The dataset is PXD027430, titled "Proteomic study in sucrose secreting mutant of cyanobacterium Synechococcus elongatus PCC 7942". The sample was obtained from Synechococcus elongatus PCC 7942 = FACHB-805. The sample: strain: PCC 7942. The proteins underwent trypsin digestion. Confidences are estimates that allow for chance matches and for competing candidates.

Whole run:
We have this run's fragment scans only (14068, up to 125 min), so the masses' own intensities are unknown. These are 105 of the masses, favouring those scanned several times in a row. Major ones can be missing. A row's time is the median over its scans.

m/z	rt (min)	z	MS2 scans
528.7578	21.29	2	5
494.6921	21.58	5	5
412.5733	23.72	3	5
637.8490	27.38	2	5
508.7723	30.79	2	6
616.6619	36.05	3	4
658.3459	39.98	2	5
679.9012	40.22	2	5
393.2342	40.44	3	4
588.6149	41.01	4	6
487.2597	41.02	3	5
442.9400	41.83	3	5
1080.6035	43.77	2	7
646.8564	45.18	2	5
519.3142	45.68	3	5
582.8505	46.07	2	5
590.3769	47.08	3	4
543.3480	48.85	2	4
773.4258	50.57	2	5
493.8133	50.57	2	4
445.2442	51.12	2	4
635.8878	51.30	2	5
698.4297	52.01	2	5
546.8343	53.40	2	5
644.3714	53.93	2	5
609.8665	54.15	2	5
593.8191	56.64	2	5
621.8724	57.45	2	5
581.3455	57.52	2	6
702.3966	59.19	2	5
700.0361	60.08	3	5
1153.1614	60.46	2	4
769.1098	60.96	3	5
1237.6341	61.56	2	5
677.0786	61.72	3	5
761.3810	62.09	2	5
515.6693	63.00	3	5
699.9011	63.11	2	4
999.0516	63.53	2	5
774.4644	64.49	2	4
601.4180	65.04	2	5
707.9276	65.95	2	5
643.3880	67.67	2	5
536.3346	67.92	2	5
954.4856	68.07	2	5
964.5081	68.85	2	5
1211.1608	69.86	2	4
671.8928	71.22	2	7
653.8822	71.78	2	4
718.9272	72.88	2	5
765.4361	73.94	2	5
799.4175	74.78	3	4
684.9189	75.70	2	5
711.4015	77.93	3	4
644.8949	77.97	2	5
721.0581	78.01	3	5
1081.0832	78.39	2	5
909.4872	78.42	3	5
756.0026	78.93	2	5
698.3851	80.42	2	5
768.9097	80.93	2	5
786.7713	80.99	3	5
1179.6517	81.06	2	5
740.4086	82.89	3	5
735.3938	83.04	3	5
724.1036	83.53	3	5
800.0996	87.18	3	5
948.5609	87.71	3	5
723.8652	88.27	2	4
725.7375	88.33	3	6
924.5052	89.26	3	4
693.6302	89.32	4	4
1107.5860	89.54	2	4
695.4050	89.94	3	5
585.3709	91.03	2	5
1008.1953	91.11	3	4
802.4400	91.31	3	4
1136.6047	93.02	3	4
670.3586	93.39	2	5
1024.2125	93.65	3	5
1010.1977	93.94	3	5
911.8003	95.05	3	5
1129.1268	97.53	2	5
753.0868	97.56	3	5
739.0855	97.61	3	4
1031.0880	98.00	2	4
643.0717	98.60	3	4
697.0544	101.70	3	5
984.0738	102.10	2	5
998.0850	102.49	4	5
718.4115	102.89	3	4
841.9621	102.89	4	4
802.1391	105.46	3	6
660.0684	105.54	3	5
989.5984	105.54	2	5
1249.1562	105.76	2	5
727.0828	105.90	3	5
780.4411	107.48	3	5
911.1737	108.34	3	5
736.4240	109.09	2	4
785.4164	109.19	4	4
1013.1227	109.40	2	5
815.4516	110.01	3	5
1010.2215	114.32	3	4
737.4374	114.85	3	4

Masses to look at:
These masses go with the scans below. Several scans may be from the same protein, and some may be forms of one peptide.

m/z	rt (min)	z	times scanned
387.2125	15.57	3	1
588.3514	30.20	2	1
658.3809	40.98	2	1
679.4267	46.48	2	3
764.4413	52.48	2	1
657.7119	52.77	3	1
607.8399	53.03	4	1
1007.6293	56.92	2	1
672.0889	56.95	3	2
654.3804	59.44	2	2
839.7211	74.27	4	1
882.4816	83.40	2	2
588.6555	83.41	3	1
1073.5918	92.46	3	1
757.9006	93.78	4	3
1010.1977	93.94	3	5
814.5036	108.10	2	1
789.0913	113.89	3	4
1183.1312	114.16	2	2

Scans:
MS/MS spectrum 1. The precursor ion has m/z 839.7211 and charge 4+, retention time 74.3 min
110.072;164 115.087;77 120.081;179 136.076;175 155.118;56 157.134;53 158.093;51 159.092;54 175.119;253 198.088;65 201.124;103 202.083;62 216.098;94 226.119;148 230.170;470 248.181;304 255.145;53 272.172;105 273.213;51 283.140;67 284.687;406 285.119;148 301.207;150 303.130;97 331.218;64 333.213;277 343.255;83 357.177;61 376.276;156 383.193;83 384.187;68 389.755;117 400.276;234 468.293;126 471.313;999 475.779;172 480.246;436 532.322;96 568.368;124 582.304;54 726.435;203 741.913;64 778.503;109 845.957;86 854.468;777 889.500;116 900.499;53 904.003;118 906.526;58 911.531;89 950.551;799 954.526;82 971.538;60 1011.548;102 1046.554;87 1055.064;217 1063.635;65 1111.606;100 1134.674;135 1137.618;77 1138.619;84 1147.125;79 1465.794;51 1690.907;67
Best hit: [TMT6plex]-AVAPPLGDIAISNTVPQGTAVTFPNARPVPR 0.99
Source protein: General secretion pathway protein D (Synpcc7942_2450, Q31KD9)
Interpreted peaks: 120.08: immonium F, 158.09: y1-NH3, 175.12: y1, 198.09: NT-H2O internal, 201.12: IS internal, 202.08: SN internal, 216.10: NT internal, 226.12: PQ internal, 230.17: tag ion, 255.15: y2-NH3, 272.17: y2, 273.21: a1, 283.14: PQG internal, 285.12: SNT-H2O internal, 301.21: b1, 303.13: SNT internal, 357.18: GDIA internal, 383.19: PLGD internal, 384.19: PQGT internal, 400.28: b2, 468.29: y4, 471.31: b3, 480.25: PPLGD internal, 568.37: b4, 741.91: y14 2+, 778.50: b6, 845.96: y16-NH3 2+, 854.47: y16 2+, 889.50: y8-NH3, 904.00: y17 2+, 906.53: y8, 950.55: b8, 954.53: y18 2+, 1011.55: y19 2+, 1046.55: y20-NH3 2+, 1055.06: y20 2+, 1063.64: b9, 1111.61: y21 2+, 1134.67: b10, 1137.62: y10-NH3, 1138.62: y22-NH3 2+, 1147.13: y22 2+, 1465.79: y14-NH3, 1690.91: y16-NH3

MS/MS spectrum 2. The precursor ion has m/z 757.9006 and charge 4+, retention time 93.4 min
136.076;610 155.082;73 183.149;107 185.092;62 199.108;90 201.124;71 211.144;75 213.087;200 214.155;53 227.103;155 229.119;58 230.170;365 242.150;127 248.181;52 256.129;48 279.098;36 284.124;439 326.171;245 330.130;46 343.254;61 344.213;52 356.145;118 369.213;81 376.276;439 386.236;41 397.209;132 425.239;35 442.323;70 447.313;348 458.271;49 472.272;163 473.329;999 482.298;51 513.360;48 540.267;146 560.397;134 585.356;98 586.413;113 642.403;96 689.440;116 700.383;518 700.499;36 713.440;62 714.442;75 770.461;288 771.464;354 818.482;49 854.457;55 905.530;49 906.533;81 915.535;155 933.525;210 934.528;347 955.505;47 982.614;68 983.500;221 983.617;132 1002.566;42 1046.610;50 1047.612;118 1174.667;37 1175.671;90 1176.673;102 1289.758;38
Best hit: [TMT6plex]-NQIDPGEPLDVDIYDLSPEELAK[TMT6plex] 0.99
Source protein: Glutamine synthetase (Synpcc7942_2156, Q31L83)
Interpreted peaks: 136.08: immonium Y, 230.17: tag ion, 284.12: PGE internal, 326.17: IDP internal, 330.13: DVD internal, 344.21: b1, 356.15: PEE internal, 376.28: y1, 397.21: GEPL internal, 425.24: PLDV internal, 447.31: y2, 458.27: y6 2+, 472.27: b2, 540.27: PLDVD internal, 560.40: y3, 585.36: b3, 689.44: y4, 700.38: b4, 818.48: y5, 854.46: b6, 915.54: y6, 955.51: a7, 983.50: b7, 1002.57: y7
Probably mixed in: [TMT6plex]-LVAEAGYIQLPDALLPK[TMT6plex], 3+, precursor 757.12. Ions: 442.32: b2, 473.33: y2, 513.36: b3, 586.41: y3, 642.40: b4, 713.44: b5, 770.46: b6, 933.53: b7, 982.61: y7, 1046.61: b8, 1174.67: b9

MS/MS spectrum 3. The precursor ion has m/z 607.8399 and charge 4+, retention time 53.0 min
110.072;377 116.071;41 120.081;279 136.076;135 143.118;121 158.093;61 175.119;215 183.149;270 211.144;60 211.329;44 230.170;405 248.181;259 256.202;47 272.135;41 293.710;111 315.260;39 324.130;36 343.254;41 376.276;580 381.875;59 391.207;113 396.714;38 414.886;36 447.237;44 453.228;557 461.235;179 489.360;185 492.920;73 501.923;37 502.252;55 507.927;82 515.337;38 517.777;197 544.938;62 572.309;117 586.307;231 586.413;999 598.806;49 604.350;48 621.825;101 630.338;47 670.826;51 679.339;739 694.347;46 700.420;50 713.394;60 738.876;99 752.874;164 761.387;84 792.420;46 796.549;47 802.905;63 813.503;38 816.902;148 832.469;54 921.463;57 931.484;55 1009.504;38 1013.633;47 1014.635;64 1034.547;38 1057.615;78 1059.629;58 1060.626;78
Best hit: [TMT6plex]-QYRDEIHADFQPLPIK[TMT6plex] 0.99
Source protein: arsenite-transporting ATPase (Synpcc7942_1259, Q31NT0)
Interpreted peaks: 110.07: immonium H, 120.08: immonium F, 136.08: immonium Y, 183.15: PL-CO internal, 211.14: PL internal, 230.17: tag ion, 272.14: RD internal, 293.71: y3 2+, 324.13: HAD internal, 376.28: y1, 391.21: b7 3+, 396.71: b4 2+, 414.89: b8 3+, 453.23: b9 3+, 461.24: b5 2+, 489.36: y2, 502.25: b10 3+, 517.78: b6 2+, 544.94: b11 3+, 586.31: b7 2+, 586.41: y3, 621.83: b8 2+, 670.83: b9-NH3 2+, 679.34: b9 2+, 752.87: b10 2+, 792.42: b4, 796.55: y5, 816.90: b11 2+, 921.46: b5, 1034.55: b6

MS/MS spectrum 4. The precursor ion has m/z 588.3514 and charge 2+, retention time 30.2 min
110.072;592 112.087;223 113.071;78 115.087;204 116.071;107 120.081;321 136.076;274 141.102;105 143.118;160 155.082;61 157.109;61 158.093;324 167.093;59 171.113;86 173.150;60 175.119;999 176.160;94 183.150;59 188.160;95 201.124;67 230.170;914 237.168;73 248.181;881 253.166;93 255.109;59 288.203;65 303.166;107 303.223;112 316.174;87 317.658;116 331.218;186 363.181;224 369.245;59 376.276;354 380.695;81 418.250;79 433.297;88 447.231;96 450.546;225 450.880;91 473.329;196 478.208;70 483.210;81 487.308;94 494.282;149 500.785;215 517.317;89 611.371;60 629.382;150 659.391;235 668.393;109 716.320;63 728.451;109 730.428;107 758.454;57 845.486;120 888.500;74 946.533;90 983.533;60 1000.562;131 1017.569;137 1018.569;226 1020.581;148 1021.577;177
Best hit: [TMT6plex]-TSVAAATGLR 0.99
Source protein: arsenite-transporting ATPase (Synpcc7942_1259, Q31NT0)
Interpreted peaks: 112.09: immonium R-NH3, 157.11: y1-H2O, 158.09: y1-NH3, 175.12: y1, 230.17: tag ion, 288.20: y2, 303.22: a1, 331.22: b1, 418.25: b2, 517.32: b3, 659.39: b5, 730.43: b6, 758.45: y8, 845.49: y9, 888.50: b8

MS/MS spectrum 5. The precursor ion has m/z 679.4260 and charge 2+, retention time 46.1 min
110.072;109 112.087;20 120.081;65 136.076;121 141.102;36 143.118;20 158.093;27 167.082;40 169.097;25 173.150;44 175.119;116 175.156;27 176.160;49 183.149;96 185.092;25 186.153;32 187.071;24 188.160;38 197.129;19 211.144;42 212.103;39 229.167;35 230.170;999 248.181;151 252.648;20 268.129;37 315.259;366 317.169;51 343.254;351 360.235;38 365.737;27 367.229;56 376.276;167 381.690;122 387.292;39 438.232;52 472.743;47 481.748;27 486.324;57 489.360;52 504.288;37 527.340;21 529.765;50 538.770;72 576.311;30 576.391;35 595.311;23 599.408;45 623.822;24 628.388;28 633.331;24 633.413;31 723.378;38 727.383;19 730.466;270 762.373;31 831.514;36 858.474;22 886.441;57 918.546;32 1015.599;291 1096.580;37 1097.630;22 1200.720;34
Best hit: [TMT6plex]-IPSTPGSLK[TMT6plex] 0.99
Source protein: Glutamine synthetase (Synpcc7942_2156, Q31L83)
Interpreted peaks: 230.17: tag ion, 315.26: a1, 343.25: b1, 365.74: y5 2+, 376.28: y1, 489.36: y2, 527.34: b3, 576.39: y3, 628.39: b4, 633.41: y4, 730.47: y5, 831.51: y6, 918.55: y7, 1015.60: y8

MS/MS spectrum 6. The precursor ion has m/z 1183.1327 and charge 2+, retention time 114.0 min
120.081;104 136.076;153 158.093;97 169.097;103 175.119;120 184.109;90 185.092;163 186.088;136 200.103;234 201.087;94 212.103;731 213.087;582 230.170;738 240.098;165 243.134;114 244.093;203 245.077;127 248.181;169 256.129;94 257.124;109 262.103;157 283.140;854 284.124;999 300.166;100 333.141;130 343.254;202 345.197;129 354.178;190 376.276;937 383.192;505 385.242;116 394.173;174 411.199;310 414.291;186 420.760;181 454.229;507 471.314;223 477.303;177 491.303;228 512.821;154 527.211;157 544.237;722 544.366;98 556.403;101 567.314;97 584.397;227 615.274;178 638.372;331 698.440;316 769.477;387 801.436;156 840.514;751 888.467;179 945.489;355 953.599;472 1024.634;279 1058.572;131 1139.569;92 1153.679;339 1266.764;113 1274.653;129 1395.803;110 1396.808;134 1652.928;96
Best hit: [TMT6plex]-LAGINAAIAELEQQVAPNAQD 0.99
Source protein: Uncharacterized protein (Synpcc7942_1822, Q31M67)
Interpreted peaks: 230.17: tag ion, 244.09: y2-H2O, 245.08: y2-NH3, 257.12: NAA internal, 262.10: y2, 283.14: APN internal, 333.14: y3, 343.25: b1, 354.18: APNA internal, 411.20: PNAQ internal, 414.29: b2, 471.31: b3, 527.21: y5-NH3, 544.24: y5, 556.40: a4, 584.40: b4, 615.27: y6, 698.44: b5, 769.48: b6, 840.51: b7, 953.60: b8, 1024.63: b9, 1153.68: b10, 1266.76: b11, 1395.80: b12, 1396.81: b12 isotope

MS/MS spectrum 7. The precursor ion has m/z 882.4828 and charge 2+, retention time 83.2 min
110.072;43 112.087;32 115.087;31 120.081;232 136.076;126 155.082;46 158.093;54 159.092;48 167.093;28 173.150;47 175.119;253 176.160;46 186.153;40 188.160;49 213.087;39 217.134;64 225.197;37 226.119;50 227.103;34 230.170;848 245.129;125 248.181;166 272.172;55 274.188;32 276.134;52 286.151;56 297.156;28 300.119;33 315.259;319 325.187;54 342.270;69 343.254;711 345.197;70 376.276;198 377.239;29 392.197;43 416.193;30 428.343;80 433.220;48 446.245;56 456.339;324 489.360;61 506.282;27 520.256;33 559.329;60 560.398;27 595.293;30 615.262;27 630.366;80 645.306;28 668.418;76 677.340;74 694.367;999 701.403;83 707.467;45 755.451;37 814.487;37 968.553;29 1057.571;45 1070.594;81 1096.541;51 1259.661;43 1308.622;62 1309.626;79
Best hit: [TMT6plex]-IIPDSVTDPFFQR 0.99
Source protein: arsenite-transporting ATPase (Synpcc7942_1259, Q31NT0)
Interpreted peaks: 112.09: immonium R-NH3, 120.08: immonium F, 158.09: y1-NH3, 175.12: y1, 213.09: PD internal, 217.13: PF-CO internal, 230.17: tag ion, 245.13: PF internal, 276.13: FQ internal, 286.15: y2-NH3, 300.12: PDS internal, 315.26: a1, 343.25: b1, 392.20: PFF internal, 428.34: a2, 433.22: y3-NH3, 456.34: b2, 520.26: PFFQ internal, 615.26: PDSVTD internal, 668.42: b4, 677.34: y5-NH3, 694.37: y5, 755.45: b5, 1070.59: b8, 1096.54: y9, 1308.62: y11, 1309.63: y11 isotope

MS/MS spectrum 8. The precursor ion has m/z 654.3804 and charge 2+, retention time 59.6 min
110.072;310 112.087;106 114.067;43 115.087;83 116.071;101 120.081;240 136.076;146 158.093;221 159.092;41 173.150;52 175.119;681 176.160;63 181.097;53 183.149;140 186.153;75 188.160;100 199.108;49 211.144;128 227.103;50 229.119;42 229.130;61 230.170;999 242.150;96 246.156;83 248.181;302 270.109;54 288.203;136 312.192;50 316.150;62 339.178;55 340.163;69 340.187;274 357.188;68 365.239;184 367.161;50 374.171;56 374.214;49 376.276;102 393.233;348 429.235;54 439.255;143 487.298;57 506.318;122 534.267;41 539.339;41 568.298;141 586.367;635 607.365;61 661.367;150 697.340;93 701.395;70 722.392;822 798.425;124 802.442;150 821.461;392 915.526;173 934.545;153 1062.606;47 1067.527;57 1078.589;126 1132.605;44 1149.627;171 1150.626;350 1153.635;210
Best hit: [TMT6plex]-YITDVLQAR 0.99
Source protein: arsenite-transporting ATPase (Synpcc7942_1259, Q31NT0)
Interpreted peaks: 112.09: immonium R-NH3, 136.08: immonium Y, 158.09: y1-NH3, 175.12: y1, 229.13: y2-NH3, 230.17: tag ion, 242.15: LQ internal, 246.16: y2, 316.15: TDV internal, 357.19: y3-NH3, 365.24: a1, 374.21: y3, 393.23: b1, 429.24: ITDV internal, 487.30: y4, 506.32: b2, 586.37: y5, 607.37: b3, 701.40: y6, 722.39: b4, 802.44: y7, 821.46: b5, 915.53: y8, 934.55: b6, 1062.61: b7

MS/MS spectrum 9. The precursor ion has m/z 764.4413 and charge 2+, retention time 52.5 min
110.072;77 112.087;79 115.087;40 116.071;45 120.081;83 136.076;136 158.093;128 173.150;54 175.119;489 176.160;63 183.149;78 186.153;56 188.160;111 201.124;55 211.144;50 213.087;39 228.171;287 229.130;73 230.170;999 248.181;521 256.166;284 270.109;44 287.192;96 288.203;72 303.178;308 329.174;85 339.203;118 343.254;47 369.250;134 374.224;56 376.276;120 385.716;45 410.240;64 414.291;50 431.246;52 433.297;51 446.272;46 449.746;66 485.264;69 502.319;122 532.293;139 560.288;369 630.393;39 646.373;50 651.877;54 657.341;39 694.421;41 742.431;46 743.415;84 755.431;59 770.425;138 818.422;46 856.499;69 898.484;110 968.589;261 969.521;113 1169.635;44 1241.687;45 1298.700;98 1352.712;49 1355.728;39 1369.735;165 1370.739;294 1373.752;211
Best hit: [TMT6plex]-GSGEPLQAISLAR 0.99
Source protein: Peptidase C14 caspase domain-containing protein (Synpcc7942_0296, Q31RJ1)
Interpreted peaks: 112.09: immonium R-NH3, 158.09: y1-NH3, 175.12: y1, 229.13: y2-NH3, 230.17: tag ion, 287.19: b1, 339.20: PLQ internal, 374.22: b2, 410.24: PLQA internal, 431.25: b3, 446.27: y4, 532.29: a4, 560.29: b4, 630.39: y6, 657.34: b5, 742.43: a6, 755.43: precursor-H2O 2+, 770.43: b6, 898.48: b7, 968.59: y9, 969.52: b8, 1169.64: b10, 1241.69: y12

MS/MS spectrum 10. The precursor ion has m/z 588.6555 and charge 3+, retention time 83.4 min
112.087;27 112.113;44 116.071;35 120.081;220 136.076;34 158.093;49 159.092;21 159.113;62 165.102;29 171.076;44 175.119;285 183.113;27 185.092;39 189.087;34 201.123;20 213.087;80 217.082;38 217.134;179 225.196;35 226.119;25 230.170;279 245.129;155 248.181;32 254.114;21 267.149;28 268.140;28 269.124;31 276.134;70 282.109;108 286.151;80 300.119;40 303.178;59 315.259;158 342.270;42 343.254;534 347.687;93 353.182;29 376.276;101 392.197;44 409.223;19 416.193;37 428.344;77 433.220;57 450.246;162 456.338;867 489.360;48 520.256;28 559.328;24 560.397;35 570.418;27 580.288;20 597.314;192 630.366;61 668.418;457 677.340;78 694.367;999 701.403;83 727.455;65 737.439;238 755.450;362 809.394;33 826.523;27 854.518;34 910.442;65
Same neutral mass as scan 7, at another charge and at about the same time. Recurring here: that scan's b1, b2, b4, b5, y1 and y5.
Best hit: [TMT6plex]-IIPDSVTDPFFQR 0.99
Source protein: arsenite-transporting ATPase (Synpcc7942_1259, Q31NT0)
Interpreted peaks: 112.09: immonium R-NH3, 120.08: immonium F, 158.09: y1-NH3, 175.12: y1, 183.11: VT-H2O internal, 185.09: PD-CO internal, 189.09: TD-CO internal, 201.12: VT internal, 213.09: PD internal, 217.08: TD internal, 217.13: PF-CO internal, 230.17: tag ion, 245.13: PF internal, 276.13: FQ internal, 282.11: PDS-H2O internal, 286.15: y2-NH3, 300.12: PDS internal, 303.18: y2, 315.26: a1, 343.25: b1, 347.69: y5 2+, 392.20: PFF internal, 428.34: a2, 433.22: y3-NH3, 450.25: y3, 456.34: b2, 520.26: PFFQ internal, 580.29: y4-NH3, 597.31: y4, 668.42: b4, 677.34: y5-NH3, 694.37: y5, 727.46: a5, 737.44: b5-H2O, 755.45: b5, 809.39: y6, 826.52: a6, 854.52: b6, 910.44: y7

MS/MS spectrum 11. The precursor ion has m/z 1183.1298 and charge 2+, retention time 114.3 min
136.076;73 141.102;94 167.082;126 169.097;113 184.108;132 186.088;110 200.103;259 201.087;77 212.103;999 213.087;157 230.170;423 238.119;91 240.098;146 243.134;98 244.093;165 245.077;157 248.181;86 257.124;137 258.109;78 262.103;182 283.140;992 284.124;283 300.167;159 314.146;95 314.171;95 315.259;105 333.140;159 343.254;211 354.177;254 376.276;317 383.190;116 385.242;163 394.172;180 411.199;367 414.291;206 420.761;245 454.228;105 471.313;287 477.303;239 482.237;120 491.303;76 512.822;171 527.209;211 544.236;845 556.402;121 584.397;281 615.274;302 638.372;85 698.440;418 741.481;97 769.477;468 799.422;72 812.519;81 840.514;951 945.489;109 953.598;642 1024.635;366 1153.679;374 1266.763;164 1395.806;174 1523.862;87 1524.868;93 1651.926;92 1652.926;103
Same precursor as scan 6 and at about the same time. The peaks in common include that scan's b9, b10, b11, b12, y2, y3, y5 and y6.
Best hit: [TMT6plex]-LAGINAAIAELEQQVAPNAQD 0.99
Source protein: Uncharacterized protein (Synpcc7942_1822, Q31M67)
Interpreted peaks: 141.10: AP-CO internal, 169.10: AP internal, 184.11: PN-CO internal, 186.09: NA internal, 200.10: AQ internal, 201.09: AE internal, 212.10: PN internal, 230.17: tag ion, 240.10: EQ-H2O internal, 243.13: EL internal, 244.09: y2-H2O, 245.08: y2-NH3, 257.12: QQ internal, 258.11: EQ internal, 262.10: y2, 283.14: APN internal, 314.15: NAQ internal, 314.17: IAE internal, 315.26: a1, 333.14: y3, 343.25: b1, 354.18: APNA internal, 411.20: PNAQ internal, 414.29: b2, 471.31: b3, 527.21: y5-NH3, 544.24: y5, 556.40: a4, 584.40: b4, 615.27: y6, 698.44: b5, 741.48: a6, 769.48: b6, 812.52: a7, 840.51: b7, 953.60: b8, 1024.64: b9, 1153.68: b10, 1266.76: b11, 1395.81: b12, 1523.86: b13, 1524.87: b13 isotope, 1651.93: b14, 1652.93: b14 isotope

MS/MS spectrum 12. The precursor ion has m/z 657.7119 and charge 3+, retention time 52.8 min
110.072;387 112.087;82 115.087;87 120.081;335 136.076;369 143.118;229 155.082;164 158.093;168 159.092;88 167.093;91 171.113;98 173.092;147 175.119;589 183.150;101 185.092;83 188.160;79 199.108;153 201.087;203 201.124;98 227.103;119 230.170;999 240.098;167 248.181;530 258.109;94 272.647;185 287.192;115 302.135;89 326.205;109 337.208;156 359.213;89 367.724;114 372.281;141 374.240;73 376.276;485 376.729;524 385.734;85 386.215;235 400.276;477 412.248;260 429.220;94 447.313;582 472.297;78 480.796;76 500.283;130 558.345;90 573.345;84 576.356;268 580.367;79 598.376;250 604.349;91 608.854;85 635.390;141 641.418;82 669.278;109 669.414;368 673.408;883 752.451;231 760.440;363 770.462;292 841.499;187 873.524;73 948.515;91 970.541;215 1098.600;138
Best hit: [TMT6plex]-GLPTATAEQLSPEAK[TMT6plex] 0.99
Source protein: Peptidase C14 caspase domain-containing protein (Synpcc7942_0296, Q31RJ1)
Interpreted peaks: 230.17: tag ion, 287.19: b1, 302.14: TAE internal, 337.21: y4 2+, 372.28: a2, 376.28: y1, 400.28: b2, 447.31: y2, 558.35: y3-H2O, 576.36: y3, 580.37: b4-H2O, 598.38: b4, 641.42: a5, 669.41: b5, 673.41: y4, 752.45: b6-H2O, 760.44: y5, 770.46: b6, 841.50: b7, 873.52: y6, 970.54: b8, 1098.60: b9

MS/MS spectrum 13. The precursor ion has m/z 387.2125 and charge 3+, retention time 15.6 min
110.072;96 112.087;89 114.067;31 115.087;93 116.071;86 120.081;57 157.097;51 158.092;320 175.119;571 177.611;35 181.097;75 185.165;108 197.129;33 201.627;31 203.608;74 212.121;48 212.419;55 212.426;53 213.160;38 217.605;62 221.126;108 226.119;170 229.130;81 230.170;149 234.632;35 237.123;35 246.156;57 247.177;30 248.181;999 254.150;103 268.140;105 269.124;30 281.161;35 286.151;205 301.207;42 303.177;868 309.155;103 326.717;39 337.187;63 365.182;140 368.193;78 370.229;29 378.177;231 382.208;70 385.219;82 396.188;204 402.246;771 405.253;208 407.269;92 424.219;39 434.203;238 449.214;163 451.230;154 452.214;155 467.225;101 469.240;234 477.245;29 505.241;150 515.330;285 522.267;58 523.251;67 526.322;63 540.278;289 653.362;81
Best hit: not identified

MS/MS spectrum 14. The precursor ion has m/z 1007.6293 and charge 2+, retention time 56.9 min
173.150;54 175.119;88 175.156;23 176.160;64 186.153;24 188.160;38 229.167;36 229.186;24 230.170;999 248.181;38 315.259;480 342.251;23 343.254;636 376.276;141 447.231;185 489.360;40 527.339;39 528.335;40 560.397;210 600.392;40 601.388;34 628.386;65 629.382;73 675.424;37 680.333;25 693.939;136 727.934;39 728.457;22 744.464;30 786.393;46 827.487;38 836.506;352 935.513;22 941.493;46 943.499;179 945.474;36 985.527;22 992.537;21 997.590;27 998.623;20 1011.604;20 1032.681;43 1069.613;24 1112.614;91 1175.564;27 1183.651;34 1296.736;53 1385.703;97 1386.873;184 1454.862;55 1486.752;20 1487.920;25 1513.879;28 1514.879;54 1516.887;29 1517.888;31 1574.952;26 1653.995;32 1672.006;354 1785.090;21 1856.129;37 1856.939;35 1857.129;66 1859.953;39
Compared with scan 5, the neutral mass is about 656.41 Da heavier. Recurring here: that scan's b1, b3, b4, y1 and y2. Shifted by that mass, divided by the ion's charge: that scan's y5 to 1386.87 (y9 here), y5 2+ to 693.94 (y9 2+ here), y6 to 1487.92 (y10 here), y7 to 1574.95 (y11 here), y8 to 1672.01 (y12 here).
Best hit: [TMT6plex]-IPSTPGSLK[TMT6plex]DALK[TMT6plex] 0.99
Source protein: Glutamine synthetase (Synpcc7942_2156, Q31L83)
Interpreted peaks: 230.17: tag ion, 315.26: a1, 343.25: b1, 376.28: y1, 489.36: y2, 527.34: b3, 560.40: y3, 600.39: a4, 628.39: b4, 675.42: y4, 693.94: y9 2+, 727.93: b10 2+, 744.46: y10 2+, 827.49: PGSLK[TMT6plex]D internal, 836.51: y12 2+, 998.62: precursor-H2O 2+, 1032.68: y5, 1386.87: y9, 1454.86: b10, 1487.92: y10, 1574.95: y11, 1654.00: y12-H2O, 1672.01: y12

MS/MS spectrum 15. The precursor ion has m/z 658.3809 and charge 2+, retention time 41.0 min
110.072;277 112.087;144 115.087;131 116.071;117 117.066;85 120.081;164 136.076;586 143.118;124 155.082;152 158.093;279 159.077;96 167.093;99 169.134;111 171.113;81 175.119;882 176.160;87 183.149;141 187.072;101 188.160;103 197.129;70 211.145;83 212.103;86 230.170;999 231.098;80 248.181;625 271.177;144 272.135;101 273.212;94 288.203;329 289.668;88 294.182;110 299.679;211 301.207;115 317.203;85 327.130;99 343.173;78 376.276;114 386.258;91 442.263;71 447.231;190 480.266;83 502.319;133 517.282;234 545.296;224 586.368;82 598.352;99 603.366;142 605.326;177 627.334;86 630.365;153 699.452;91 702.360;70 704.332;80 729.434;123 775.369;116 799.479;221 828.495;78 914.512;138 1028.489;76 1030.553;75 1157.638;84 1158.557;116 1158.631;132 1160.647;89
Best hit: [TMT6plex]-ATDLVAGGINR 0.99
Source protein: Pilin-like protein (Synpcc7942_2479, Q31KB0)
Interpreted peaks: 112.09: immonium R-NH3, 158.09: y1-NH3, 175.12: y1, 230.17: tag ion, 272.14: y2-NH3, 273.21: a1, 301.21: b1, 517.28: b3, 630.37: b4, 729.43: b5, 799.48: y8, 914.51: b8

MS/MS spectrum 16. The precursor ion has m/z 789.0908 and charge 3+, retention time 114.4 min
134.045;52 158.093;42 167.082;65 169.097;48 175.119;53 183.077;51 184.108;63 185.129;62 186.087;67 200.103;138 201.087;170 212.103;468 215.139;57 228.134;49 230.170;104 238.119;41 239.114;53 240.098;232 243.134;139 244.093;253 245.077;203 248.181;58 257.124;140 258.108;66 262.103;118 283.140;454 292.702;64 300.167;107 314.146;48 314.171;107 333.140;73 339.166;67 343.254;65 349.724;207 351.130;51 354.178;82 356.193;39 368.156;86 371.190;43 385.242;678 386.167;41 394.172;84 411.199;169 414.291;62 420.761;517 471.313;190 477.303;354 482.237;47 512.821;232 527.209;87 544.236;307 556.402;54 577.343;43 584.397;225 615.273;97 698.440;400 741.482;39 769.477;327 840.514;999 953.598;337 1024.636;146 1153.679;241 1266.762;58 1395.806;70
The same neutral mass as scan 6, in a different charge state and at about the same time. Shared peaks include scan 6's b9, b10, b11, b12, y2, y3, y5 and y6.
Best hit: [TMT6plex]-LAGINAAIAELEQQVAPNAQD 0.99
Source protein: Uncharacterized protein (Synpcc7942_1822, Q31M67)
Interpreted peaks: 134.05: y1, 158.09: NA-CO internal, 169.10: AP internal, 183.08: AE-H2O internal, 184.11: PN-CO internal, 185.13: AI internal, 186.09: NA internal, 200.10: AQ internal, 201.09: AE internal, 212.10: PN internal, 215.14: EL-CO internal, 228.13: IN internal, 230.17: tag ion, 240.10: EQ-H2O internal, 243.13: EL internal, 244.09: y2-H2O, 245.08: y2-NH3, 257.12: QQ internal, 258.11: EQ internal, 262.10: y2, 283.14: APN internal, 314.15: NAQ internal, 314.17: IAE internal, 333.14: y3, 343.25: b1, 354.18: APNA internal, 356.19: QQV internal, 368.16: EQQ-H2O internal, 371.19: LEQ internal, 386.17: EQQ internal, 411.20: PNAQ internal, 414.29: b2, 471.31: b3, 527.21: y5-NH3, 544.24: y5, 556.40: a4, 584.40: b4, 615.27: y6, 698.44: b5, 741.48: a6, 769.48: b6, 840.51: b7, 953.60: b8, 1024.64: b9, 1153.68: b10, 1266.76: b11, 1395.81: b12

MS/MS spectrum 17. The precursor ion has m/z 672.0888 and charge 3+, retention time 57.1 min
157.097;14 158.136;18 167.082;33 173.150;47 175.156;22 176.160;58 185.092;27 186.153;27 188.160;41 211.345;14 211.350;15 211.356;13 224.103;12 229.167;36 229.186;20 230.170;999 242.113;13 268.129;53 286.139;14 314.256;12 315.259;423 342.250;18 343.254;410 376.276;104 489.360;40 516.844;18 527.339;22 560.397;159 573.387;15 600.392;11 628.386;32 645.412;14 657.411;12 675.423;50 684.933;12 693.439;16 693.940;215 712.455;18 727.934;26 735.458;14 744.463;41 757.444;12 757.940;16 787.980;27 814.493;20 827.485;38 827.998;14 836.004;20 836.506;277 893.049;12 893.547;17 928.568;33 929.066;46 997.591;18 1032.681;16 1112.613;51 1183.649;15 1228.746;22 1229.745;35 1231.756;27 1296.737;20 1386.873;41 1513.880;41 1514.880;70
Same neutral mass as scan 14, at another charge and at about the same time. Shared peaks include that scan's y2, y3, y4, y5, y9, y9 2+, y10 2+ and y12 2+.
Best hit: [TMT6plex]-IPSTPGSLK[TMT6plex]DALK[TMT6plex] 0.99
Source protein: Glutamine synthetase (Synpcc7942_2156, Q31L83)
Interpreted peaks: 157.10: PS-CO internal, 167.08: PS-H2O internal, 185.09: PS internal, 224.10: PGS-H2O internal, 230.17: tag ion, 242.11: PGS internal, 268.13: PST-H2O internal, 286.14: PST internal, 315.26: a1, 343.25: b1, 376.28: y1, 489.36: y2, 516.84: y5 2+, 527.34: b3, 560.40: y3, 573.39: y6 2+, 600.39: a4, 628.39: b4, 645.41: y8 2+, 657.41: y4-H2O, 675.42: y4, 684.93: y9-H2O 2+, 693.94: y9 2+, 712.46: PGSLK[TMT6plex] internal, 727.93: b10 2+, 735.46: y10-H2O 2+, 744.46: y10 2+, 787.98: y11 2+, 827.49: PGSLK[TMT6plex]D internal, 828.00: y12-NH3 2+, 836.51: y12 2+, 1032.68: y5, 1386.87: y9

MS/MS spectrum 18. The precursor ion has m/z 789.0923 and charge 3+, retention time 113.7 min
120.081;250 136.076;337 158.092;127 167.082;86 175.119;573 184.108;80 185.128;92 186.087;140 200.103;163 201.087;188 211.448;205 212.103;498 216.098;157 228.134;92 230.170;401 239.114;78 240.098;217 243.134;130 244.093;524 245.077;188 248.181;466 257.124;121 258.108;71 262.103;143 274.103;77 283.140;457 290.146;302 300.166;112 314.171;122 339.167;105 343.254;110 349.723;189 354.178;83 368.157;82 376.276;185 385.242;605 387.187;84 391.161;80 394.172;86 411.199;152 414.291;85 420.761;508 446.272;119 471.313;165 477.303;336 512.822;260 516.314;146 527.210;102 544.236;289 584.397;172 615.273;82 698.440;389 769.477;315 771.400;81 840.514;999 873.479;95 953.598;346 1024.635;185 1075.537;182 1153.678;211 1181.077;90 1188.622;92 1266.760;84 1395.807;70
The same neutral mass as scan 6, at another charge and at about the same time. The peaks in common include that scan's b8, b9, b10, b11, b12, y2, y5 and y6.
Best hit: [TMT6plex]-LAGINAAIAELEQQVAPNAQD 0.99
Source protein: Uncharacterized protein (Synpcc7942_1822, Q31M67)
Interpreted peaks: 230.17: tag ion, 244.09: y2-H2O, 245.08: y2-NH3, 257.12: NAA internal, 262.10: y2, 283.14: APN internal, 314.17: IAE internal, 343.25: b1, 354.18: APNA internal, 411.20: PNAQ internal, 414.29: b2, 471.31: b3, 527.21: y5-NH3, 544.24: y5, 584.40: b4, 615.27: y6, 698.44: b5, 769.48: b6, 840.51: b7, 953.60: b8, 1024.64: b9, 1153.68: b10, 1266.76: b11, 1395.81: b12

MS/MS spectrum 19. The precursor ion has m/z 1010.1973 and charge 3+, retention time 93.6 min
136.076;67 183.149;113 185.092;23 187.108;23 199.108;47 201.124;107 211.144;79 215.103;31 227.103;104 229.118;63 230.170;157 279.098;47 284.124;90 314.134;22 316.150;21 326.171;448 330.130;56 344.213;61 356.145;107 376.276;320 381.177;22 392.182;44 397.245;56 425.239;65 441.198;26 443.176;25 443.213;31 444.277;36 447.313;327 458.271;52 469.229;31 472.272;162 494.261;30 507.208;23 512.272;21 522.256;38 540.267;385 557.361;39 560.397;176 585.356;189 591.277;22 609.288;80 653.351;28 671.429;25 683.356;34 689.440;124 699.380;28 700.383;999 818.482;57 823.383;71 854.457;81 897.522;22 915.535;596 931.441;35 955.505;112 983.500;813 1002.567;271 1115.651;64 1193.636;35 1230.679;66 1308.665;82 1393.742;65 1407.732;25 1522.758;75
The same neutral mass as scan 2, in a different charge state and at about the same time. Shared peaks include scan 2's y1, y2, y3, y4, y5, y6, y6 2+ and y7.
Best hit: [TMT6plex]-NQIDPGEPLDVDIYDLSPEELAK[TMT6plex] 0.99
Source protein: Glutamine synthetase (Synpcc7942_2156, Q31L83)
Interpreted peaks: 136.08: immonium Y, 183.15: PL-CO internal, 185.09: SP internal, 187.11: DV-CO internal, 199.11: EP-CO internal, 201.12: LS internal, 211.14: PL internal, 215.10: DV internal, 227.10: EP internal, 229.12: ID internal, 230.17: tag ion, 279.10: YD internal, 284.12: PGE internal, 314.13: SPE internal, 316.15: DLS internal, 326.17: IDP internal, 330.13: DVD internal, 344.21: b1, 356.15: PEE internal, 376.28: y1, 381.18: PGEP internal, 392.18: DIY internal, 425.24: PLDV internal, 443.18: SPEE internal, 443.21: LDVD internal, 444.28: a2, 447.31: y2, 458.27: y6 2+, 469.23: PEEL internal, 472.27: b2, 494.26: PGEPL internal, 507.21: DIYD internal, 540.27: PLDVD internal, 557.36: a3, 560.40: y3, 585.36: b3, 609.29: PGEPLD internal, 653.35: PLDVDI internal, 671.43: y4-H2O, 683.36: b4-NH3, 689.44: y4, 700.38: b4, 818.48: y5, 854.46: b6, 897.52: y6-H2O, 915.54: y6, 955.51: a7, 983.50: b7, 1002.57: y7, 1115.65: y8, 1193.64: b9, 1230.68: y9, 1308.67: b10, 1393.74: y10, 1407.73: b11, 1522.76: b12

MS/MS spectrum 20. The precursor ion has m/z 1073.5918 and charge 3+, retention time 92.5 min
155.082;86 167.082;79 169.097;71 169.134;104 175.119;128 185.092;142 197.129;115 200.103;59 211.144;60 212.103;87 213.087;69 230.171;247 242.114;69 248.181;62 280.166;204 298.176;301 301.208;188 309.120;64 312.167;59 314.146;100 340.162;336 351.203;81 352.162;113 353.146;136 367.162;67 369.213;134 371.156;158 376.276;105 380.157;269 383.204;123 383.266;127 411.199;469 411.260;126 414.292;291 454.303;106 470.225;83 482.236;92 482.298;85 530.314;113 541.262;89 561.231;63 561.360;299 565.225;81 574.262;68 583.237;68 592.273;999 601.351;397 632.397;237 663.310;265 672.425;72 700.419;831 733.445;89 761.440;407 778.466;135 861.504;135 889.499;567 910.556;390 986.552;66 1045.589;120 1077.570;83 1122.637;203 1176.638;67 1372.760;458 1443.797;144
Best hit: [TMT6plex]-QTAAVPLPDPGSEVAIAPVVTTTQTWALR 0.90
Source protein: Peptidase C14 caspase domain-containing protein (Synpcc7942_0296, Q31RJ1)
Interpreted peaks: 175.12: y1, 230.17: tag ion, 242.11: PGS internal, 367.16: PDPG internal, 371.16: PGSE internal, 470.23: PGSEV internal, 530.31: b3, 541.26: PGSEVA internal, 583.24: PDPGSE internal, 601.35: b4, 672.43: a5, 700.42: b5, 910.56: b7, 1077.57: y9, 1122.64: b9, 1176.64: y10, 1372.76: y12, 1443.80: y13

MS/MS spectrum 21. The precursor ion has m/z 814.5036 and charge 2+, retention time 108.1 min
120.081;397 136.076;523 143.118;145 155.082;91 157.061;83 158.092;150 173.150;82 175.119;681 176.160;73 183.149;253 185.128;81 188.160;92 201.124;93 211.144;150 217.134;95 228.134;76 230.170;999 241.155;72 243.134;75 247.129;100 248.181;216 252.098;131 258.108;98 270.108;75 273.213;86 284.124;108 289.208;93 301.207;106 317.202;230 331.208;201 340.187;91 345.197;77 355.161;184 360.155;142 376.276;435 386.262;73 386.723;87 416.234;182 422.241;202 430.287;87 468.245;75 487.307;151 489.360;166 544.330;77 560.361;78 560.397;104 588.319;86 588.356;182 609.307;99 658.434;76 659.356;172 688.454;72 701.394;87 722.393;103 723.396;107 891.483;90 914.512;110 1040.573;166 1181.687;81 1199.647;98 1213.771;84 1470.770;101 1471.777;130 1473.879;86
Best hit: [TMT6plex]-ADTAAIAALVTLLR 0.90
Source protein: Alpha-mannosidase (Synpcc7942_1703, Q31MI6)
Interpreted peaks: 158.09: y1-NH3, 175.12: y1, 230.17: tag ion, 273.21: a1, 301.21: b1, 416.23: b2, 588.32: b4, 659.36: b5, 914.51: b8
Probably mixed in: [TMT6plex]-SLGTPIEAVAEGVR, 2+, precursor 814.47. Ions: 331.21: y3, 430.29: b2, 487.31: b3, 588.36: b4, 701.39: y7, 1040.57: y10

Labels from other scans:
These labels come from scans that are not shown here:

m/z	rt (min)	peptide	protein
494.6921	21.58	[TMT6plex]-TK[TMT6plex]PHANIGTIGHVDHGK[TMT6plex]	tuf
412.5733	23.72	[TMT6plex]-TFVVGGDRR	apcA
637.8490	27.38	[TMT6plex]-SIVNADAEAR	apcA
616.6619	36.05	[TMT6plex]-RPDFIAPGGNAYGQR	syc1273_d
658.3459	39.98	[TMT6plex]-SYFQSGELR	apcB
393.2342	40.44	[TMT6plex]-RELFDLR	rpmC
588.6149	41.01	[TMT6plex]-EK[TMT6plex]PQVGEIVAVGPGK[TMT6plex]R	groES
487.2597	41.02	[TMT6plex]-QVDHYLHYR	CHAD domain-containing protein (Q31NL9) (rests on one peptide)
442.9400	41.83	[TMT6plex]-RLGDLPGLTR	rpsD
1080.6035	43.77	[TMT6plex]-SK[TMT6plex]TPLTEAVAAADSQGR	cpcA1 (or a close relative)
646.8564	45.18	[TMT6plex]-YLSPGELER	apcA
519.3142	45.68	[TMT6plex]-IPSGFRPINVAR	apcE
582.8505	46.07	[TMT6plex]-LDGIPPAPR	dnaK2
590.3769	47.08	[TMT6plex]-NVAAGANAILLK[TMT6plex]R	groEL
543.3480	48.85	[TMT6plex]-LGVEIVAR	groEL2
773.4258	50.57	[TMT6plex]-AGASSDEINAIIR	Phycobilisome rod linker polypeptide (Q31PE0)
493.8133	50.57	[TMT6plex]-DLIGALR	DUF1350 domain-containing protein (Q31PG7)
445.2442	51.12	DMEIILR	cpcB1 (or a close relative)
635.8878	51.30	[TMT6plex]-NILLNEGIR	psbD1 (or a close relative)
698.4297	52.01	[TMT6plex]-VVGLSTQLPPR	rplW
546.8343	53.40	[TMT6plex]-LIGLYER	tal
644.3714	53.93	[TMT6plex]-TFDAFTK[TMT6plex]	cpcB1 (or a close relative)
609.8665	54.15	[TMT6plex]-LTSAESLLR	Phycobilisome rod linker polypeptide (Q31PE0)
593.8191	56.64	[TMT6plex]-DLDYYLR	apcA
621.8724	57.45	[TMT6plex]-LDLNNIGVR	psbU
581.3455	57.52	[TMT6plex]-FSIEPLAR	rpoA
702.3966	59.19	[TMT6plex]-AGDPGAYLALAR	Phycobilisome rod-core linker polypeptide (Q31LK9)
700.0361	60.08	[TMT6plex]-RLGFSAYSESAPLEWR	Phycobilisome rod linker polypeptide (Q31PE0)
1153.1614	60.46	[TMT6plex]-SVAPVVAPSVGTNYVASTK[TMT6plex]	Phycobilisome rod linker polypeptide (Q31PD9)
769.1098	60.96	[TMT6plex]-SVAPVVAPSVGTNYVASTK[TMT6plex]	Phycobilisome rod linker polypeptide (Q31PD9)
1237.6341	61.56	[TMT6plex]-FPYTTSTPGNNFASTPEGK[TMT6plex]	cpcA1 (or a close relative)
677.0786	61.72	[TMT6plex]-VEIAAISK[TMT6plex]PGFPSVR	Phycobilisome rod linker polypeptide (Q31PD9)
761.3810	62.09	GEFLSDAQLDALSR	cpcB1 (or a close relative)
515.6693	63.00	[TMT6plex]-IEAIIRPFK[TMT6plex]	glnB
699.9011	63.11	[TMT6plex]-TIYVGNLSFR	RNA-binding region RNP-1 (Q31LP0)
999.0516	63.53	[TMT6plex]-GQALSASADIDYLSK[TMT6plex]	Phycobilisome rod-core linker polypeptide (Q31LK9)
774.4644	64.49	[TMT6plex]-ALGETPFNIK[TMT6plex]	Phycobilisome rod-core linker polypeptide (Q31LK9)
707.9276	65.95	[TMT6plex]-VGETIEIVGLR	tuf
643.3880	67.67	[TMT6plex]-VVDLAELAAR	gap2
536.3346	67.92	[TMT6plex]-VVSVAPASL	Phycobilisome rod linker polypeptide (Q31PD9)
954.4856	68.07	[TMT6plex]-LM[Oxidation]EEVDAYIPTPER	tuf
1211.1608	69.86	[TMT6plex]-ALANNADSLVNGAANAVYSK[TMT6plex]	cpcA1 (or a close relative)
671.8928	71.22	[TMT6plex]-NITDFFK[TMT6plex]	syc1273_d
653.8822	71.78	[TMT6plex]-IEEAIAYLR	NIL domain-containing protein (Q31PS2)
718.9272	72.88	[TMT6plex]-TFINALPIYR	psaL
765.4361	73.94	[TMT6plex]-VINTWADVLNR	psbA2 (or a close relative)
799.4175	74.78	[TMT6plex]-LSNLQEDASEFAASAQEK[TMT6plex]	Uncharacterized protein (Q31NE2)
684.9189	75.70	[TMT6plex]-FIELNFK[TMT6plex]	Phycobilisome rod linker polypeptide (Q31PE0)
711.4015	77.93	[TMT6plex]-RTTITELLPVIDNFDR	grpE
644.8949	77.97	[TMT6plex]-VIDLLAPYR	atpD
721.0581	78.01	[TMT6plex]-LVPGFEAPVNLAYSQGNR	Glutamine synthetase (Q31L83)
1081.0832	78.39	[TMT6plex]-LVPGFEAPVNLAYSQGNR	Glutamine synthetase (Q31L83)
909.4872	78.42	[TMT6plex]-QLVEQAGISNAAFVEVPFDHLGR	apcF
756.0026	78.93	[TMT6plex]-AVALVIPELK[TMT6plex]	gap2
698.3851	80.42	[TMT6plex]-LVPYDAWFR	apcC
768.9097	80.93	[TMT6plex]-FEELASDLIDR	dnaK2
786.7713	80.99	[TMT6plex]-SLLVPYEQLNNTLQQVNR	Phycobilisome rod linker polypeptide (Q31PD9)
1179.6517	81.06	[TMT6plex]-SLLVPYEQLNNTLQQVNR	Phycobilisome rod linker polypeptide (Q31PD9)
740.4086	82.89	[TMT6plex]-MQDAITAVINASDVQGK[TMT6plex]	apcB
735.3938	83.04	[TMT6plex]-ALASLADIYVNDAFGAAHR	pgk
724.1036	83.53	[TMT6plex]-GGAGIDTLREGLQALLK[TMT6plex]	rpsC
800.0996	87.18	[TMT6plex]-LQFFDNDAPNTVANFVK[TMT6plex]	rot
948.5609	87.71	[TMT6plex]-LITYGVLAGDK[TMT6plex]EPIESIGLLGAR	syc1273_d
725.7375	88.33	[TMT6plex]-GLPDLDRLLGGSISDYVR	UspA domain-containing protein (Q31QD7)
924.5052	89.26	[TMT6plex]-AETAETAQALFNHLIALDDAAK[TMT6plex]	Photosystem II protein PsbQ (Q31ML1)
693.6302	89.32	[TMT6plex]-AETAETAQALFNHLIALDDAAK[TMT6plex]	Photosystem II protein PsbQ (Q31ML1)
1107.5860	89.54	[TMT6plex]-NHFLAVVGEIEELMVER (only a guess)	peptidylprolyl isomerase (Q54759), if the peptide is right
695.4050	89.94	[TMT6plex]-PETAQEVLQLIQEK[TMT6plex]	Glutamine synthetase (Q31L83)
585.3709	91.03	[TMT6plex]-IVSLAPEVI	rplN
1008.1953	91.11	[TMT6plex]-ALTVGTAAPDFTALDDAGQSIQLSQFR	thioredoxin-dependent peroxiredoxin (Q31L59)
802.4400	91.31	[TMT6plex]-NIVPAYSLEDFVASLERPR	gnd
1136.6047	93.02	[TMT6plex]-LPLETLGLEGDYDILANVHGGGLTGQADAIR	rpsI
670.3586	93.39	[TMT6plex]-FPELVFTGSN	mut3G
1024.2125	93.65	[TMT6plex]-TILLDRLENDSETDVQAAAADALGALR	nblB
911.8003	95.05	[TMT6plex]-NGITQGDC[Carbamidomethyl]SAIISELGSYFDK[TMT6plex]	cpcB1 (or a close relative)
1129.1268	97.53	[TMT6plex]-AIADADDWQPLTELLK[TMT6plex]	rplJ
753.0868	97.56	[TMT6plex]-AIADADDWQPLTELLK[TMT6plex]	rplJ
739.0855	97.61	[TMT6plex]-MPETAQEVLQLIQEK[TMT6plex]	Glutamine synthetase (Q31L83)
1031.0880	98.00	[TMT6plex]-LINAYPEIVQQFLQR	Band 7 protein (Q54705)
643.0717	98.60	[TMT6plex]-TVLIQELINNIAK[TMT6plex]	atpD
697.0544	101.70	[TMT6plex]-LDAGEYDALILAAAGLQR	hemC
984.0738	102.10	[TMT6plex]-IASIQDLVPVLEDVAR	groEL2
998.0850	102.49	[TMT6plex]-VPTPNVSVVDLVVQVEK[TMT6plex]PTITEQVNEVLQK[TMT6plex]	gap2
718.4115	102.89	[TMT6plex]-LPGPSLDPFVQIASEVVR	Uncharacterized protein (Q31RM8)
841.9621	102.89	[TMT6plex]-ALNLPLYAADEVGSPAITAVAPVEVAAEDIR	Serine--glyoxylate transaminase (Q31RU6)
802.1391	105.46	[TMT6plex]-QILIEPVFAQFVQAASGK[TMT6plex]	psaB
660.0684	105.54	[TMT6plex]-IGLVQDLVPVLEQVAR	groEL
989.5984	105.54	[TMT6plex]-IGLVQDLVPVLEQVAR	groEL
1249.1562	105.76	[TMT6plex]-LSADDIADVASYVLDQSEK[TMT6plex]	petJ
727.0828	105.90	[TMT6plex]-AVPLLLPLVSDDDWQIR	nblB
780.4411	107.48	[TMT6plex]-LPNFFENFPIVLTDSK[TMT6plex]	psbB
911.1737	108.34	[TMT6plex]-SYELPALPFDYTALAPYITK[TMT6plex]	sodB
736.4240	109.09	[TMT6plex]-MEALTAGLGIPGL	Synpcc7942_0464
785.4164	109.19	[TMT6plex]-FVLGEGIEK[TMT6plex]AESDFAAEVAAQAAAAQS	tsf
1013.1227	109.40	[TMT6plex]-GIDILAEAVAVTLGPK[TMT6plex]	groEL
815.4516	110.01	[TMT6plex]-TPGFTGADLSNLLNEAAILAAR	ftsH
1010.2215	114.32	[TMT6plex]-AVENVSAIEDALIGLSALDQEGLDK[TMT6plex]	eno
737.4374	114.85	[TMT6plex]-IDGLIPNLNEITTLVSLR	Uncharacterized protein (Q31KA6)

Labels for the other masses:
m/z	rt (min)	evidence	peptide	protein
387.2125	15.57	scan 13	unknown	-
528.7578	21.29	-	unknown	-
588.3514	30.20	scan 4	[TMT6plex]-TSVAAATGLR	arsenite-transporting ATPase (Q31NT0)
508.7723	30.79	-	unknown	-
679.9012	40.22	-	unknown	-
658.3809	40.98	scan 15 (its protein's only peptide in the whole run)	[TMT6plex]-ATDLVAGGINR	Pilin-like protein (Q31KB0) (rests on one peptide)
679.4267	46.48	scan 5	[TMT6plex]-IPSTPGSLK[TMT6plex]	Glutamine synthetase (Q31L83)
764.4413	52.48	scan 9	[TMT6plex]-GSGEPLQAISLAR	Peptidase C14 caspase domain-containing protein (Q31RJ1)
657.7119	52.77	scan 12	[TMT6plex]-GLPTATAEQLSPEAK[TMT6plex]	Peptidase C14 caspase domain-containing protein (Q31RJ1)
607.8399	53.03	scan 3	[TMT6plex]-QYRDEIHADFQPLPIK[TMT6plex]	arsenite-transporting ATPase (Q31NT0)
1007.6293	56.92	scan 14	[TMT6plex]-IPSTPGSLK[TMT6plex]DALK[TMT6plex]	Glutamine synthetase (Q31L83)
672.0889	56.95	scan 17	[TMT6plex]-IPSTPGSLK[TMT6plex]DALK[TMT6plex]	Glutamine synthetase (Q31L83)
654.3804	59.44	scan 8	[TMT6plex]-YITDVLQAR	arsenite-transporting ATPase (Q31NT0)
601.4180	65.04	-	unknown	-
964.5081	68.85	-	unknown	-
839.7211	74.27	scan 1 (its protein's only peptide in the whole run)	[TMT6plex]-AVAPPLGDIAISNTVPQGTAVTFPNARPVPR	General secretion pathway protein D (Q31KD9) (rests on one peptide)
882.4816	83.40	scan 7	[TMT6plex]-IIPDSVTDPFFQR	arsenite-transporting ATPase (Q31NT0)
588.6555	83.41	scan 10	[TMT6plex]-IIPDSVTDPFFQR	arsenite-transporting ATPase (Q31NT0)
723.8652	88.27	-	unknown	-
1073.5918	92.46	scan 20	[TMT6plex]-QTAAVPLPDPGSEVAIAPVVTTTQTWALR	Peptidase C14 caspase domain-containing protein (Q31RJ1)
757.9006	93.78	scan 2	[TMT6plex]-NQIDPGEPLDVDIYDLSPEELAK[TMT6plex]	Glutamine synthetase (Q31L83)
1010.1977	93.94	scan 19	[TMT6plex]-NQIDPGEPLDVDIYDLSPEELAK[TMT6plex]	Glutamine synthetase (Q31L83)
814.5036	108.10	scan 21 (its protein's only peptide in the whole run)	[TMT6plex]-ADTAAIAALVTLLR	Alpha-mannosidase (Q31MI6) (rests on one peptide)
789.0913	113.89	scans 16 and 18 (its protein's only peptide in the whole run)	[TMT6plex]-LAGINAAIAELEQQVAPNAQD	Uncharacterized protein (Q31M67) (rests on one peptide)
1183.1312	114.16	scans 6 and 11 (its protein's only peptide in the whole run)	[TMT6plex]-LAGINAAIAELEQQVAPNAQD	Uncharacterized protein (Q31M67) (rests on one peptide)

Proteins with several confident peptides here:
- Scans 2, 5, 14, 17 and 19: 3 peptides of Glutamine synthetase (Synpcc7942_2156, Q31L83). These scans cover residues 388-423 of its 473 residues.
- Scans 3, 4, 7, 8 and 10: 4 peptides of arsenite-transporting ATPase (Synpcc7942_1259, Q31NT0). These scans cover residues 15-24, 83-91, 249-261 and 268-283 of its 392 residues.
- Scans 9, 12 and 20: 3 peptides of Peptidase C14 caspase domain-containing protein (Synpcc7942_0296, Q31RJ1). These scans cover residues 187-201, 307-319 and 495-523 of its 671 residues.